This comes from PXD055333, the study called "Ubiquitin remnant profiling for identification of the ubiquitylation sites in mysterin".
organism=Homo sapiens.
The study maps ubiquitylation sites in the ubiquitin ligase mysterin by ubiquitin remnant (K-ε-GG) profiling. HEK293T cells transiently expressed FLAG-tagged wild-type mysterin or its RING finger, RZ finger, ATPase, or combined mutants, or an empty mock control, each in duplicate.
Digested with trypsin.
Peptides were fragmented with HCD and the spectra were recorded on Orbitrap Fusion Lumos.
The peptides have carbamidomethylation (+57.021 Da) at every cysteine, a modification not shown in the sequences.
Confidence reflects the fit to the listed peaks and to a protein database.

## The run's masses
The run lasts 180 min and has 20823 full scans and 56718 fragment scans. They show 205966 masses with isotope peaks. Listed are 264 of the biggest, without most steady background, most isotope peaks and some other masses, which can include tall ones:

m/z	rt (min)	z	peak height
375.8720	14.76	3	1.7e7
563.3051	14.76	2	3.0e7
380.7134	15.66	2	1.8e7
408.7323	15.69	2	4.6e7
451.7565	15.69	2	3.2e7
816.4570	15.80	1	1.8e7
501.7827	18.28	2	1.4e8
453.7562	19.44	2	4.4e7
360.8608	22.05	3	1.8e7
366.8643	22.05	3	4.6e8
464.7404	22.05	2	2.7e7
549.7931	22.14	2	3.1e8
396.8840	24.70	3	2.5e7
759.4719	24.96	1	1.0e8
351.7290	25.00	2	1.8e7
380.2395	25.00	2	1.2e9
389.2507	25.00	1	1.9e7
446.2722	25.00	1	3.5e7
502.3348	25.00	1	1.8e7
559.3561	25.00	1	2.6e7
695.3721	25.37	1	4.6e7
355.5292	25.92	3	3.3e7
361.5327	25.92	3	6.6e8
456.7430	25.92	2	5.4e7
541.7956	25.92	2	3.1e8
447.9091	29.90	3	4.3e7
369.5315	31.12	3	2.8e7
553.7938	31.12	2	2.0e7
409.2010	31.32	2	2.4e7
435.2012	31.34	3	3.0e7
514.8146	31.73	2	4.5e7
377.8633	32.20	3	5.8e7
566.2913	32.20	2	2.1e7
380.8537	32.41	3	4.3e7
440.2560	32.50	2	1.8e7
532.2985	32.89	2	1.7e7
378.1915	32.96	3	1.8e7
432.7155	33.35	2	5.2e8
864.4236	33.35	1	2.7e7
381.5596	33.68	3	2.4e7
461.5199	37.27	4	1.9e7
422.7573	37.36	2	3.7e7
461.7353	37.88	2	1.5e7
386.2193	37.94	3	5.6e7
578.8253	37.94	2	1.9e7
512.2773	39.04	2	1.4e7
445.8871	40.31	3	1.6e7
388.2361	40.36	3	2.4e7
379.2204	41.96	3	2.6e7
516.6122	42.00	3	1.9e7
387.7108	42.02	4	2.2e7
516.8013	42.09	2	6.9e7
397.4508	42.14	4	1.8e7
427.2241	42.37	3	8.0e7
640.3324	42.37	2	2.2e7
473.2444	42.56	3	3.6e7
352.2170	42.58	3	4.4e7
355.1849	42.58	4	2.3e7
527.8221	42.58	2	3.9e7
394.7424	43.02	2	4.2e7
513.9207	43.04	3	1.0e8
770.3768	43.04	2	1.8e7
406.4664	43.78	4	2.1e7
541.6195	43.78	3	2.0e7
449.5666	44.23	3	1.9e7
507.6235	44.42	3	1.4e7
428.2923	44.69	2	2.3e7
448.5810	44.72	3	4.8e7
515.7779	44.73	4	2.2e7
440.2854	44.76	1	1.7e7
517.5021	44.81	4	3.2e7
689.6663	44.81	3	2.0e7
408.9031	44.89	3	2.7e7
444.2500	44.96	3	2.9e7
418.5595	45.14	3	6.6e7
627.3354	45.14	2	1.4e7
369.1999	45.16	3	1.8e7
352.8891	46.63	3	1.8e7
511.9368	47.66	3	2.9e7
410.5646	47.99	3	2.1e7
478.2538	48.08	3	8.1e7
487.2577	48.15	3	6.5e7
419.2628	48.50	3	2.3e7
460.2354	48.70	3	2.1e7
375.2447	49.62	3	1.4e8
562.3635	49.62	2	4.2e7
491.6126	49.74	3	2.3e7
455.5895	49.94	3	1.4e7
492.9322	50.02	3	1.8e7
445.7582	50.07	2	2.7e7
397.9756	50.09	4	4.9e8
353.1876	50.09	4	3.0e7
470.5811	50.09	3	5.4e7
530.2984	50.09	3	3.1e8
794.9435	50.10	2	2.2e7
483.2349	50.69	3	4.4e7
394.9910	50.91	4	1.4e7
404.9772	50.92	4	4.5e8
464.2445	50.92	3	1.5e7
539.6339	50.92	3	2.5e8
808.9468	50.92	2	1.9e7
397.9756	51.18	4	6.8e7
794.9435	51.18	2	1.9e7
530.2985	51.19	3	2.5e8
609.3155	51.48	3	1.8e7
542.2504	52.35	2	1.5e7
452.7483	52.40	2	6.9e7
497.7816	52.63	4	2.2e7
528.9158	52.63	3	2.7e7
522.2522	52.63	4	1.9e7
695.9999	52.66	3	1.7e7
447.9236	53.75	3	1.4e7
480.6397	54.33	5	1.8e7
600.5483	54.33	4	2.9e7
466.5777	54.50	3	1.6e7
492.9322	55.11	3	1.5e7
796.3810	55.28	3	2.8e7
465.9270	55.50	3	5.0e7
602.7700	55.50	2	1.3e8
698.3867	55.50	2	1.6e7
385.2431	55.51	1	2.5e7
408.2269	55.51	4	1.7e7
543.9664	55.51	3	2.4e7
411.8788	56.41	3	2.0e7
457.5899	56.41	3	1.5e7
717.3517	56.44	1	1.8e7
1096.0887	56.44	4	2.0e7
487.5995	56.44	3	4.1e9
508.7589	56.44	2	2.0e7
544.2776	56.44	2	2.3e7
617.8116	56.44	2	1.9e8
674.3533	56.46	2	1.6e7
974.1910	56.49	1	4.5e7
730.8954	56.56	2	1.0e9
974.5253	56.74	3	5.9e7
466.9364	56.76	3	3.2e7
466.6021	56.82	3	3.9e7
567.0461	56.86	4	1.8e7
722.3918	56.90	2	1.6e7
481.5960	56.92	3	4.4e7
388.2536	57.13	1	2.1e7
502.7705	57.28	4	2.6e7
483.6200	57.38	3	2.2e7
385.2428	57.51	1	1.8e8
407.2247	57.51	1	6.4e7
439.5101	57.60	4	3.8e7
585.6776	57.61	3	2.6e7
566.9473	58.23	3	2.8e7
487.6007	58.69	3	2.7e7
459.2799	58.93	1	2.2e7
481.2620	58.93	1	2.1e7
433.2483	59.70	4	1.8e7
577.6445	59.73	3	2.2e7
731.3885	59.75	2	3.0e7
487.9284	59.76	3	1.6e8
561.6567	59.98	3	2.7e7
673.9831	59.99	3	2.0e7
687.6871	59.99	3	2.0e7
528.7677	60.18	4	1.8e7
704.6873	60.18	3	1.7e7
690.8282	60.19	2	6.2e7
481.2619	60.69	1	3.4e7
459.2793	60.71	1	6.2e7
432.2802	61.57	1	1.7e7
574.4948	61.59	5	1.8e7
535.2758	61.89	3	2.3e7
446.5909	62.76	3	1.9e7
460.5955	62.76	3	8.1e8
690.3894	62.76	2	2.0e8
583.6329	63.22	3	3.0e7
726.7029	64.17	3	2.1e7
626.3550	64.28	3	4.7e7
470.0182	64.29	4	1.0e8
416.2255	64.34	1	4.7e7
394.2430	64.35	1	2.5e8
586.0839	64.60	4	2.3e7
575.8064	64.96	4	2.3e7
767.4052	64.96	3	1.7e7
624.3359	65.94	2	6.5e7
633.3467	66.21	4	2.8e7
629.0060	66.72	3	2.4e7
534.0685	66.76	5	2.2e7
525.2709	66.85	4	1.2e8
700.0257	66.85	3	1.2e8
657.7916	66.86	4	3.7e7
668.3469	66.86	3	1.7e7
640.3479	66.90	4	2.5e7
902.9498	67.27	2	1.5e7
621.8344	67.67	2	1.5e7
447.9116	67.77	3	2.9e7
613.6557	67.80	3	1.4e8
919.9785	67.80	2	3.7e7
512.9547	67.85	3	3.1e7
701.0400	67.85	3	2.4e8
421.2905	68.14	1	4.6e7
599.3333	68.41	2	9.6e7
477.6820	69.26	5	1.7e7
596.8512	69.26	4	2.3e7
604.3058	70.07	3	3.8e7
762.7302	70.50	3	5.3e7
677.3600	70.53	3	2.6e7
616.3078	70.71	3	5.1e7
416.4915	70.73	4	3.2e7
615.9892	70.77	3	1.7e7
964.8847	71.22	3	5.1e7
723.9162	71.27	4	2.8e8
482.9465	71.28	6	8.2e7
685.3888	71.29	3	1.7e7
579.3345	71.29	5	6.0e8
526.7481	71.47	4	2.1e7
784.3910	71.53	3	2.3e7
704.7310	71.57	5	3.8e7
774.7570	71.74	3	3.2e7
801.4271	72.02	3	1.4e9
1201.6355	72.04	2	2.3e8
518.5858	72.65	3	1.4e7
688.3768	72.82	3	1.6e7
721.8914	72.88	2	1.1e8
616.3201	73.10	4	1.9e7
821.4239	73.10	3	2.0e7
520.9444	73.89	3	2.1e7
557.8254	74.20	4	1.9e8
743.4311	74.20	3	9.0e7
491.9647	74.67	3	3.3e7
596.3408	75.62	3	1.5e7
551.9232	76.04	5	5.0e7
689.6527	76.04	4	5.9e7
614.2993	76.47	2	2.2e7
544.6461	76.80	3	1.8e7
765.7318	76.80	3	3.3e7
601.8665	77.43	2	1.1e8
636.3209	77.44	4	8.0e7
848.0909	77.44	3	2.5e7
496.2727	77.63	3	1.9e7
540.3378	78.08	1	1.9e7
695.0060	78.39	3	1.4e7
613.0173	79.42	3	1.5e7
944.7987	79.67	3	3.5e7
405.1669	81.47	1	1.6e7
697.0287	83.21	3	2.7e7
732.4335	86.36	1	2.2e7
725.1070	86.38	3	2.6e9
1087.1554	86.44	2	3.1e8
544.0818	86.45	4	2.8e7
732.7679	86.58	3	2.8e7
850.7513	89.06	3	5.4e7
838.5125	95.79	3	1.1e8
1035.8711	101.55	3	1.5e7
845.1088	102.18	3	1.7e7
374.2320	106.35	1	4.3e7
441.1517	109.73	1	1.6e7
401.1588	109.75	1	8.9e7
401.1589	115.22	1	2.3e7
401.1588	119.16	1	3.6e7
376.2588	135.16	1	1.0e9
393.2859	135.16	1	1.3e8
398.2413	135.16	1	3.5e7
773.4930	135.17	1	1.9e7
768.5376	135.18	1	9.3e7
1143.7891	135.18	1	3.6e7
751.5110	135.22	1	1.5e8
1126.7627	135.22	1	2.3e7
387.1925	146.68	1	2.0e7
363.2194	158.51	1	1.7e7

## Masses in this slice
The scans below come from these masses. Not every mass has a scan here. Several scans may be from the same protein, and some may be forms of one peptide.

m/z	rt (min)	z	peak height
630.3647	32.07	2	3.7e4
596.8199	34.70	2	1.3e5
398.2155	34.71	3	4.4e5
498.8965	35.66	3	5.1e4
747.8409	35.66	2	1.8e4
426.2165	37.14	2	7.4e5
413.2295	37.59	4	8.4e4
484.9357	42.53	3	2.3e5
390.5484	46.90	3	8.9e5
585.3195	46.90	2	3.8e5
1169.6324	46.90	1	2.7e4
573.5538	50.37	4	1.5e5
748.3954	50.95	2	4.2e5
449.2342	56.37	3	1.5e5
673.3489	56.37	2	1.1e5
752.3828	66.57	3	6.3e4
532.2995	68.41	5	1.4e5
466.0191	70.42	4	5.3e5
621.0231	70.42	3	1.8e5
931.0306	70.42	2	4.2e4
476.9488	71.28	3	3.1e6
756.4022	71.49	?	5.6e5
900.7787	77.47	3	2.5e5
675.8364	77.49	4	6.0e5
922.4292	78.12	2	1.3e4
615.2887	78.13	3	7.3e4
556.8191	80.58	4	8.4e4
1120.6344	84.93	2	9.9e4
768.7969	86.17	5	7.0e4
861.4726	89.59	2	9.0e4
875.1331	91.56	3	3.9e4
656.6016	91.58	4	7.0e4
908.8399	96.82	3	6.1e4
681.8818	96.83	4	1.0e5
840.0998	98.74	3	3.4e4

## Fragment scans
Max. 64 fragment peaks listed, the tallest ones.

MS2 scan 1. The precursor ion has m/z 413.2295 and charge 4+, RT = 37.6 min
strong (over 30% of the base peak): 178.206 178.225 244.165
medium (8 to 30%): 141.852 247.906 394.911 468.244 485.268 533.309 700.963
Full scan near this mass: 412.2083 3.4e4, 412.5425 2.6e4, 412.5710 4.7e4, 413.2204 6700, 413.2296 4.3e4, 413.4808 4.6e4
Plausible peptides:
- KIENVPTGPNNK[GG]PK (55%)
- K[GG]IENVPTGPNNKPK (5%)
- something unlisted (40%)
Too few site-determining ions to place the modification firmly.
Peak assignments for the first candidate:
244.17 → y2
485.27 → b4
468.24 → b4-NH3

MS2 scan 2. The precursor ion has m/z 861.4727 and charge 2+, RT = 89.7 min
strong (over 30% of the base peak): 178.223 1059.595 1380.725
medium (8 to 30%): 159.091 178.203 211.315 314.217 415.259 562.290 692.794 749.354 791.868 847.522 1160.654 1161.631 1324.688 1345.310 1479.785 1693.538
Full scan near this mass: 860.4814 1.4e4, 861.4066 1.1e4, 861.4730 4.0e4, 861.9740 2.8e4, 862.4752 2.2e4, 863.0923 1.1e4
Plausible peptides:
- K[GG]VGYTPDWIFLLR (90%)
Peak assignments:
847.52 → y6
1059.60 → y8
1160.65 → y9
1380.73 → y11
1479.79 → y12
562.29 → b4
314.22 → a2
159.09 → Imm-W

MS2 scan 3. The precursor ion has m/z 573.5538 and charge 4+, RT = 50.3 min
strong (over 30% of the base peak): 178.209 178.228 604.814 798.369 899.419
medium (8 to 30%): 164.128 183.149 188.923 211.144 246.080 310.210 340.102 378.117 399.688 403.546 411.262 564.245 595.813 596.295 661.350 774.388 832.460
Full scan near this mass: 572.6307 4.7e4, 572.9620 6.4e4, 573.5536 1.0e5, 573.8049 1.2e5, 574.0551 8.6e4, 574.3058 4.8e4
Plausible peptides:
- TK[GG]GPDAASKLPLVTPHTQCR (55%)
- TKGPDAASK[GG]LPLVTPHTQCR (30%)
Too few site-determining ions to place the modification firmly.
Peak assignments for the first candidate:
798.37 → y6
399.69 → y6^2
899.42 → y7
604.81 → y10^2
403.55 → y10^3
661.35 → y11^2
595.81 → y10-H2O^2
596.30 → y10-NH3^2
183.15 → LP-CO internal
211.14 → LP internal
310.21 → PLV internal
411.26 → PLVT internal

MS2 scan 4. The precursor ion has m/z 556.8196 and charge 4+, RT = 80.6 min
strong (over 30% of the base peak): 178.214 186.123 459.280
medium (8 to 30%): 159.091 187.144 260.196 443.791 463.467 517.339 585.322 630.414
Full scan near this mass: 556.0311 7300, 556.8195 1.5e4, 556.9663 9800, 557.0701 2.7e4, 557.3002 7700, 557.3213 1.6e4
Plausible peptides:
- NVDILK[GG]DPETVKQLGSILK (60%)
- NVDILKDPETVK[GG]QLGSILK (30%)
Too few site-determining ions to place the modification firmly.
Peak assignments for the first candidate:
260.20 → y2
187.14 → y3^2
517.34 → y5
630.41 → y6
443.79 → y8^2
186.12 → a2

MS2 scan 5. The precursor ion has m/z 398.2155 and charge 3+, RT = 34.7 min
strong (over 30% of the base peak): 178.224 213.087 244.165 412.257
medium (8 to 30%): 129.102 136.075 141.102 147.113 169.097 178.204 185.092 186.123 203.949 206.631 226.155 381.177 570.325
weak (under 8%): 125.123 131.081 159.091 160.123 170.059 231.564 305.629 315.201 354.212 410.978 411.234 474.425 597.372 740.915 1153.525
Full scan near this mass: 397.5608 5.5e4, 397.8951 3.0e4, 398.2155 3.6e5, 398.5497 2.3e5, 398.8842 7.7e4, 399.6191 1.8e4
Plausible peptides:
- PDPAK[GG]SAPAPK (99%)
Peak assignments:
147.11 → y1
244.17 → y2
315.20 → y3
412.26 → y4
206.63 → y4^2
570.33 → y6
213.09 → b2
381.18 → b4
129.10 → y1-H2O
226.16 → y2-H2O
185.09 → a2
141.10 → PA-CO internal
169.10 → PA internal
411.23 → PAK[GG] internal

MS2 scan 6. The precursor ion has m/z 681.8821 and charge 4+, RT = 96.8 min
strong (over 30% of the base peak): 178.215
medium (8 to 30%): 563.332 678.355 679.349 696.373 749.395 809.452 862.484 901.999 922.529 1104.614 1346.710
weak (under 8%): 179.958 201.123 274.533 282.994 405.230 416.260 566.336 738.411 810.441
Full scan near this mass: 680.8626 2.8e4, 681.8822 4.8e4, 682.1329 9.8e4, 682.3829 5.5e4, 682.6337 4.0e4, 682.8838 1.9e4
Plausible peptides:
- DLKPQNLLINTEGAIK[GG]LADFGLAR (90%)
Peak assignments:
416.26 → y4
563.33 → y5
678.36 → y6
749.40 → y7
862.48 → y8
1104.61 → y9
902.00 → y16^2
696.37 → b6
809.45 → b7
405.23 → b7^2
922.53 → b8
679.35 → b6-NH3
566.34 → b10-H2O^2
201.12 → a2

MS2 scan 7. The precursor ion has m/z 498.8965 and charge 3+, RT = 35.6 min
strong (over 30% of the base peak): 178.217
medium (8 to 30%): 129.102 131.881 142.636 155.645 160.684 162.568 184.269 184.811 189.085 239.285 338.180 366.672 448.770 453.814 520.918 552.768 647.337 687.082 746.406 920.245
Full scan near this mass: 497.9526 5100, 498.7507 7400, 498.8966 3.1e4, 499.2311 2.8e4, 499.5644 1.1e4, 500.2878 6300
Plausible peptides:
- TSSDPTCVEK[GG]EK (85%)
- something unlisted (15%)
Peak assignments:
647.34 → y4
746.41 → y5
552.77 → y8^2
189.09 → b2
129.10 → y1-H2O

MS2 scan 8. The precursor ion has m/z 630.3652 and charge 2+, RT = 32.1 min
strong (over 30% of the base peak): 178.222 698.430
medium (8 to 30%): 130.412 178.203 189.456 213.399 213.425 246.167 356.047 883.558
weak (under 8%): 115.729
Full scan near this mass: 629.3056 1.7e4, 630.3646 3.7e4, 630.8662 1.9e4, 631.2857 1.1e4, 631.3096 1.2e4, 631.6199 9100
Plausible peptides:
- TFQGKPIK[GG]AR (60%)
- something unlisted (40%)
Peak assignments:
698.43 → y5
883.56 → y7

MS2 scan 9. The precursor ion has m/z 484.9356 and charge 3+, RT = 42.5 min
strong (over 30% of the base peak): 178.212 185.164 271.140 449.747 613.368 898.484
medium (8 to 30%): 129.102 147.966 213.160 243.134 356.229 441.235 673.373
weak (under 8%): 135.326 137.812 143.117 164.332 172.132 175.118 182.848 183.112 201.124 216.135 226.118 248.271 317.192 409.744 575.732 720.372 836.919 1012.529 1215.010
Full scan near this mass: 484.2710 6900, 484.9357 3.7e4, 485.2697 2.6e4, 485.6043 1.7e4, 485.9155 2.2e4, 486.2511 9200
Plausible peptides:
- VLEVNPQNK[GG]AAR (99%)
Peak assignments:
175.12 → y1
317.19 → y3
673.37 → y5
898.48 → y7
449.75 → y7^2
1012.53 → y8
213.16 → b2
441.24 → y7-NH3^2
185.16 → a2

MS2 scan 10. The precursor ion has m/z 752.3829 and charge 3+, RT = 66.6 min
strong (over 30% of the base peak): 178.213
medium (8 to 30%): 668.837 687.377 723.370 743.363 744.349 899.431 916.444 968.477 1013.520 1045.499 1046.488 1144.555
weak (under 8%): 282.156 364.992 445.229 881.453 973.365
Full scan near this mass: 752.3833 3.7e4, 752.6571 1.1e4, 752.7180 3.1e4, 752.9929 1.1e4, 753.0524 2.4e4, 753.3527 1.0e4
Plausible peptides:
- MAK[GG]PEEVLVVENDQGEVVR (90%)
Peak assignments:
687.38 → y6
916.44 → y8
1045.50 → y9
1144.56 → y10
445.23 → b3
899.43 → b7

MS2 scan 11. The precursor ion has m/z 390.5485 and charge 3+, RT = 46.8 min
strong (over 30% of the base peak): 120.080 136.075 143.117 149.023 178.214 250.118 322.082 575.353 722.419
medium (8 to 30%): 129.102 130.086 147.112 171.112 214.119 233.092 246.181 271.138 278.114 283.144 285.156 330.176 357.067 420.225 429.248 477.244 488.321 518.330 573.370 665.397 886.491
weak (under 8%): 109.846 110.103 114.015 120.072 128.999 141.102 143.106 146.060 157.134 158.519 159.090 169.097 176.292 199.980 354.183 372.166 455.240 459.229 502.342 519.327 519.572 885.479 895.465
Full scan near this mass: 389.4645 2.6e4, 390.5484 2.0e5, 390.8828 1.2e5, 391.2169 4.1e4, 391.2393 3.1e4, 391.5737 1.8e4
Plausible peptides:
- AVNYFSK[GG]VK (99%)
Peak assignments:
147.11 → y1
246.18 → y2
488.32 → y3
575.35 → y4
722.42 → y5
885.48 → y6
171.11 → b2
285.16 → b3
129.10 → y1-H2O
130.09 → y1-NH3
143.12 → a2
214.12 → VN internal
250.12 → NY-CO internal
278.11 → NY internal
330.18 → SK[GG] internal
429.25 → SK[GG]V internal
477.24 → FSK[GG] internal
120.08 → Imm-F
136.08 → Imm-Y

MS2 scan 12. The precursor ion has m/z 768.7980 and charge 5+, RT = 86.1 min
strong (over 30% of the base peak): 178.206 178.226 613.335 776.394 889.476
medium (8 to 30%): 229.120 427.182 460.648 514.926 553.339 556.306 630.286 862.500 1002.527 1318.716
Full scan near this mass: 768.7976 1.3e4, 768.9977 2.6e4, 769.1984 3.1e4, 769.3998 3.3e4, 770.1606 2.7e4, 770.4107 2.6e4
Plausible peptides:
- ESVELPLTHPEYYEEMGIKPPK[GG]GVILYGPPGTGK (45%)
- ESVELPLTHPEYYEEMGIK[GG]PPKGVILYGPPGTGK (15%)
- something unlisted (40%)
Too few site-determining ions to place the modification firmly.
Peak assignments for the first candidate:
556.31 → y6
613.34 → y7
776.39 → y8
889.48 → y9
427.18 → b4-H2O

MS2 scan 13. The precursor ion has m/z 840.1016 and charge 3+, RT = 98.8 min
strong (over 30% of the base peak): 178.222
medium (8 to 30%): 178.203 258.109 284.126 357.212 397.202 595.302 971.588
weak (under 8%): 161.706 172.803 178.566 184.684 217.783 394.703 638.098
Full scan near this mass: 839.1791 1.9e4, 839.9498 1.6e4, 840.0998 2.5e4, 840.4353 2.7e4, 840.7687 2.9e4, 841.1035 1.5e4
Plausible peptides:
- APDLFPTDFKFDTPVDK[GG]LPQL (45%)
- APDLFPTDFK[GG]FDTPVDKLPQL (15%)
- something unlisted (40%)
Too few site-determining ions to place the modification firmly.
Peak assignments for the first candidate:
357.21 → y3
284.13 → b3
397.20 → b4

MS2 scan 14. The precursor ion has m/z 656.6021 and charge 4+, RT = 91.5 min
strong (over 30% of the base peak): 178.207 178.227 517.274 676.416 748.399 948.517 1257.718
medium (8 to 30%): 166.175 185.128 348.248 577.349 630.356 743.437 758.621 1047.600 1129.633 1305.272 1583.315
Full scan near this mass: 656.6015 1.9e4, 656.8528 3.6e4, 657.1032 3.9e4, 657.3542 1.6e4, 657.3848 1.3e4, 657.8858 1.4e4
Plausible peptides:
- VHAVIGVLMDDTDPLVTVMK[GG]VEK (80%)
- VHAVIGVLMDDTDPLVTVMKVEK[GG] (5%)
Too few site-determining ions to place the modification firmly.
Peak assignments for the first candidate:
748.40 → y5
948.52 → y7
1047.60 → y8
1257.72 → y10
577.35 → b6
676.42 → b7

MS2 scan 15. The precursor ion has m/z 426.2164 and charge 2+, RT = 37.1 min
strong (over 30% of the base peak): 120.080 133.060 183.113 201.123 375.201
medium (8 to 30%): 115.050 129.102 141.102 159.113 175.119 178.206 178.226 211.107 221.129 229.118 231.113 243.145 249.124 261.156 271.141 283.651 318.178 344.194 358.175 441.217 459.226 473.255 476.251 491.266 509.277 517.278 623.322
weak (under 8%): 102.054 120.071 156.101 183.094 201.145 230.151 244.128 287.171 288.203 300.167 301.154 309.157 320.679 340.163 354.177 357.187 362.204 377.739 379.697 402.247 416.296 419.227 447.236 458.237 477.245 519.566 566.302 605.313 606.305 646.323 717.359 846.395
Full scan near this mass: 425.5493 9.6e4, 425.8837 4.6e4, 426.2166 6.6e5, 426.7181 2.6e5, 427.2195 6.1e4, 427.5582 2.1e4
Plausible peptides: none found

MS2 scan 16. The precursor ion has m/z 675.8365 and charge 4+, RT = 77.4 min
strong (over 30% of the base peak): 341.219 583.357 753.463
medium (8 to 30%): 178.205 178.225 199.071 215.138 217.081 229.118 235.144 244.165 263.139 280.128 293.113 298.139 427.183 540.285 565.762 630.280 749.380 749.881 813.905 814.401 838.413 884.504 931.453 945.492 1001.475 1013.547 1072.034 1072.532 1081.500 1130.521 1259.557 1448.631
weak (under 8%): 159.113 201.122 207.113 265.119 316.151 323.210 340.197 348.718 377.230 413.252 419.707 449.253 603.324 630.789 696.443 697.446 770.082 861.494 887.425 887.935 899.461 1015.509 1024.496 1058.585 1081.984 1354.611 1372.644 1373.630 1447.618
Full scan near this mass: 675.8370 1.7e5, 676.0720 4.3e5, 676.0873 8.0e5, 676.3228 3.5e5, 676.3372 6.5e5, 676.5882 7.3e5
Plausible peptides:
- ESVELPLTHPEYYEEMGIK[GG]PPK (90%)
Peak assignments:
244.17 → y2
341.22 → y3
583.36 → y4
696.44 → y5
753.46 → y6
377.23 → y6^2
884.50 → y7
1013.55 → y8
1072.03 → y17^2
217.08 → b2
316.15 → b3
323.21 → y3-H2O
199.07 → b2-H2O
298.14 → b3-H2O
427.18 → b4-H2O
413.25 → GIK[GG] internal
449.25 → PLTH internal
1072.53 → y17^2 isotope

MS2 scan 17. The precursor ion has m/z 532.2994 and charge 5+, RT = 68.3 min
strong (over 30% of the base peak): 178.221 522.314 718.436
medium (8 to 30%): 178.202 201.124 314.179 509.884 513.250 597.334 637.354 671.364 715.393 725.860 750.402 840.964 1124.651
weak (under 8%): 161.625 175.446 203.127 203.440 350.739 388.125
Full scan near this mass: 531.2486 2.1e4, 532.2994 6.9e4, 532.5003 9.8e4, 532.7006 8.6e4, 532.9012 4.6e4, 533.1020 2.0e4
Plausible peptides:
- ISAK[GG]AALAHPFFQDVTKPVPHLR (60%)
- something unlisted (40%)
Peak assignments:
522.31 → y4
718.44 → y6
840.96 → y14^2
715.39 → y19^3
201.12 → b2

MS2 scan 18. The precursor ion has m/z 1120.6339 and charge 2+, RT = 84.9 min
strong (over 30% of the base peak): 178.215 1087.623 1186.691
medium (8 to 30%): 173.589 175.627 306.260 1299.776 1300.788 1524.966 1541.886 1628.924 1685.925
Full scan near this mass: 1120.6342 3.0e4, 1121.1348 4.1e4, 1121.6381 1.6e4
Plausible peptides:
- AIAEGLGSELLVGTTK[GG]NALLR (90%)
Peak assignments:
1087.62 → y9
1186.69 → y10
1299.78 → y11
1541.89 → y13
1628.92 → y14
1685.93 → y15
1300.79 → y11 isotope

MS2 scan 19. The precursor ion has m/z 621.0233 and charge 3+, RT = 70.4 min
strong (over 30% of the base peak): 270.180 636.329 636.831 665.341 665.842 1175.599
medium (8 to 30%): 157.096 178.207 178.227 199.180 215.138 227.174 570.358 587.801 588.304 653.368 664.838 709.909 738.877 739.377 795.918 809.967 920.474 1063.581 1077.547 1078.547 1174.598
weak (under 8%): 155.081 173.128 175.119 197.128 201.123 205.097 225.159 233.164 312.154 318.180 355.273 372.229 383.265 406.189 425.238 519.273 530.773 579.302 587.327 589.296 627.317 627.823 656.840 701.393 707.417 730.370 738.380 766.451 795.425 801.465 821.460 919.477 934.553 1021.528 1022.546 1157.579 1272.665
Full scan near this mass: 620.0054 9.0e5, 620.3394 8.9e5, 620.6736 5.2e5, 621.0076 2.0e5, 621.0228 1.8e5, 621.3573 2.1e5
Plausible peptides:
- EISLLK[GG]ELNHPNIVK (99%)
Peak assignments:
570.36 → y5
707.42 → y6
821.46 → y7
934.55 → y8
1063.58 → y9
653.37 → y10^2
709.91 → y11^2
766.45 → y12^2
809.97 → y13^2
701.39 → y11-NH3^2
801.47 → y13-NH3^2
312.15 → b3-H2O
425.24 → b4-H2O
215.14 → a2

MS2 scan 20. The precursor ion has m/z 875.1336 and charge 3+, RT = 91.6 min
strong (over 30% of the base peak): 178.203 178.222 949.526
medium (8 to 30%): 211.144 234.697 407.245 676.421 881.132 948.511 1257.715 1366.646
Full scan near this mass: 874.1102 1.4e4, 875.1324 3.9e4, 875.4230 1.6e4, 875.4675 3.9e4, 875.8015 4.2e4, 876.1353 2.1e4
Plausible peptides:
- VHAVIGVLMDDTDPLVTVMK[GG]VEK (55%)
- something unlisted (45%)
Peak assignments:
948.51 → y7
1257.72 → y10
407.25 → b4
676.42 → b7
1366.65 → b13

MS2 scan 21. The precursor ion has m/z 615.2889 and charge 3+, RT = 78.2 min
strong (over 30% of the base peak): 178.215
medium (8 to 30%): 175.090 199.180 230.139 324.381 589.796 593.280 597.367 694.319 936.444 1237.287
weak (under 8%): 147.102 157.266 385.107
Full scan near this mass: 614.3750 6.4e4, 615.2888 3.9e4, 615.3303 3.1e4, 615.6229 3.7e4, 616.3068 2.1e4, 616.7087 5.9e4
Plausible peptides:
- AMMNAFK[GG]EITTMADR (90%)
Peak assignments:
593.28 → y5
694.32 → y6
936.44 → y8
589.80 → y9^2
175.09 → a2

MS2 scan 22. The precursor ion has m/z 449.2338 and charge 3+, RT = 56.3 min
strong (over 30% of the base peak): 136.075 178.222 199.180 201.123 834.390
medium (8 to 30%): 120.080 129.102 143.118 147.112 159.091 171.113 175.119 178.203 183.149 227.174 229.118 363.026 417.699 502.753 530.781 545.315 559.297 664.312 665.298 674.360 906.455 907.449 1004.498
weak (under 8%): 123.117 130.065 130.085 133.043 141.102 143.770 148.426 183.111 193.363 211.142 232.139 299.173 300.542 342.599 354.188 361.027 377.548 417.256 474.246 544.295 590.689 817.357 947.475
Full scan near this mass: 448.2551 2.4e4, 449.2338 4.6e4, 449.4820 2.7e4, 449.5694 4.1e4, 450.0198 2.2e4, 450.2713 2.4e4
Plausible peptides:
- DLLGLCEQK[GG]R (99%)
Peak assignments:
175.12 → y1
417.26 → y2
545.32 → y3
674.36 → y4
834.39 → y5
417.70 → y5^2
947.48 → y6
474.25 → y6^2
1004.50 → y7
502.75 → y7^2
559.30 → y8^2
229.12 → b2
817.36 → y5-NH3
201.12 → a2
143.12 → LG-CO internal
171.11 → LG internal
199.18 → LL-CO internal
227.17 → LL internal
133.04 → Imm-C(cam)

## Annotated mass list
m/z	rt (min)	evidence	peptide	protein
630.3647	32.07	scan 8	TFQGKPIK[GG]AR (uncertain)	LARP4B, if the peptide is right
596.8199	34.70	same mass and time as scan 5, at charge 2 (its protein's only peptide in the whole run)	PDPAK[GG]SAPAPK	H2BC9 (or a close relative) (rests on one peptide)
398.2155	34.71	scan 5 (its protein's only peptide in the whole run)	PDPAK[GG]SAPAPK	H2BC9 (or a close relative) (rests on one peptide)
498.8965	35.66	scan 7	TSSDPTCVEK[GG]EK	XPO1
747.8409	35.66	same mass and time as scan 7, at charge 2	TSSDPTCVEK[GG]EK	XPO1
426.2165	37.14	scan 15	unlabelled	-
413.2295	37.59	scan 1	KIENVPTGPNNK[GG]PK (uncertain)	PPIH, if the peptide is right
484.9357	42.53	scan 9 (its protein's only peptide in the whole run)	VLEVNPQNK[GG]AAR	FKBP5 (rests on one peptide)
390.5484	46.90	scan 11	AVNYFSK[GG]VK	CLTC
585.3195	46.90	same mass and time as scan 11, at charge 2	AVNYFSK[GG]VK	CLTC
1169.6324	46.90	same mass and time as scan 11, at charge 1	AVNYFSK[GG]VK	CLTC
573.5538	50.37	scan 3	TK[GG]GPDAASKLPLVTPHTQCR (site uncertain)	PSMC1
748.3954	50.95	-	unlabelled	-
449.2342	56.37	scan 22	DLLGLCEQK[GG]R	XPO1
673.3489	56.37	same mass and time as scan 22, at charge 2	DLLGLCEQK[GG]R	XPO1
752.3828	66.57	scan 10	MAK[GG]PEEVLVVENDQGEVVR	XPO1
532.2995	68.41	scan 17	ISAK[GG]AALAHPFFQDVTKPVPHLR (uncertain)	CDK2, if the peptide is right
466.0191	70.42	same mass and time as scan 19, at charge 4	EISLLK[GG]ELNHPNIVK	CDK2
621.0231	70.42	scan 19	EISLLK[GG]ELNHPNIVK	CDK2
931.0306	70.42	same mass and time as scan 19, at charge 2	EISLLK[GG]ELNHPNIVK	CDK2
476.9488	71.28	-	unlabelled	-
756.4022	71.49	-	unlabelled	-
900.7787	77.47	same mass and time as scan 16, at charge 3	ESVELPLTHPEYYEEMGIK[GG]PPK	PSMC1
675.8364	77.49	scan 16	ESVELPLTHPEYYEEMGIK[GG]PPK	PSMC1
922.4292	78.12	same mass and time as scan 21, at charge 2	AMMNAFK[GG]EITTMADR	GTF2B
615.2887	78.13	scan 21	AMMNAFK[GG]EITTMADR	GTF2B
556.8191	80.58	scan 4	NVDILK[GG]DPETVKQLGSILK (site uncertain)	XPO1
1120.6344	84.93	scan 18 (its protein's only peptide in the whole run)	AIAEGLGSELLVGTTK[GG]NALLR	EML3 (rests on one peptide)
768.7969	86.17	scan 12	ESVELPLTHPEYYEEMGIKPPK[GG]GVILYGPPGTGK (only a guess)	PSMC1, if the peptide is right
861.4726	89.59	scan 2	K[GG]VGYTPDWIFLLR	CLTC (or a close relative)
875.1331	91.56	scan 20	VHAVIGVLMDDTDPLVTVMK[GG]VEK (uncertain)	PSMC1, if the peptide is right
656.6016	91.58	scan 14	VHAVIGVLMDDTDPLVTVMK[GG]VEK (site uncertain)	PSMC1
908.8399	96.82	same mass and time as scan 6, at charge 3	DLKPQNLLINTEGAIK[GG]LADFGLAR	CDK2
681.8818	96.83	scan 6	DLKPQNLLINTEGAIK[GG]LADFGLAR	CDK2
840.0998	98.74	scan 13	APDLFPTDFKFDTPVDK[GG]LPQL (only a guess)	GTF2B, if the peptide is right

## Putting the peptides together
- Scans 2 and 11: 2 peptides of Clathrin heavy chain 1 (CLTC, Q00610). These scans cover residues 507-519 and 1435-1443 of its 1675 residues. 1 of the peptides could also come from a close relative.
- Scans 3, 14 and 16: 3 peptides of 26S proteasome regulatory subunit 4 (PSMC1, P62191). These scans cover residues 40-59, 156-178 and 199-220 of its 440 residues. Scans 12 and 20 may belong here too.
- Scans 4, 7, 10 and 22: 4 peptides of Exportin-1 (XPO1, O14980). These scans cover residues 113-124, 424-442, 523-532 and 675-693 of its 1071 residues.
- Scans 6 and 19: 2 peptides of Cyclin-dependent kinase 2 (CDK2, P24941). These scans cover residues 51-65 and 127-150 of its 298 residues. Scan 17 may belong here too.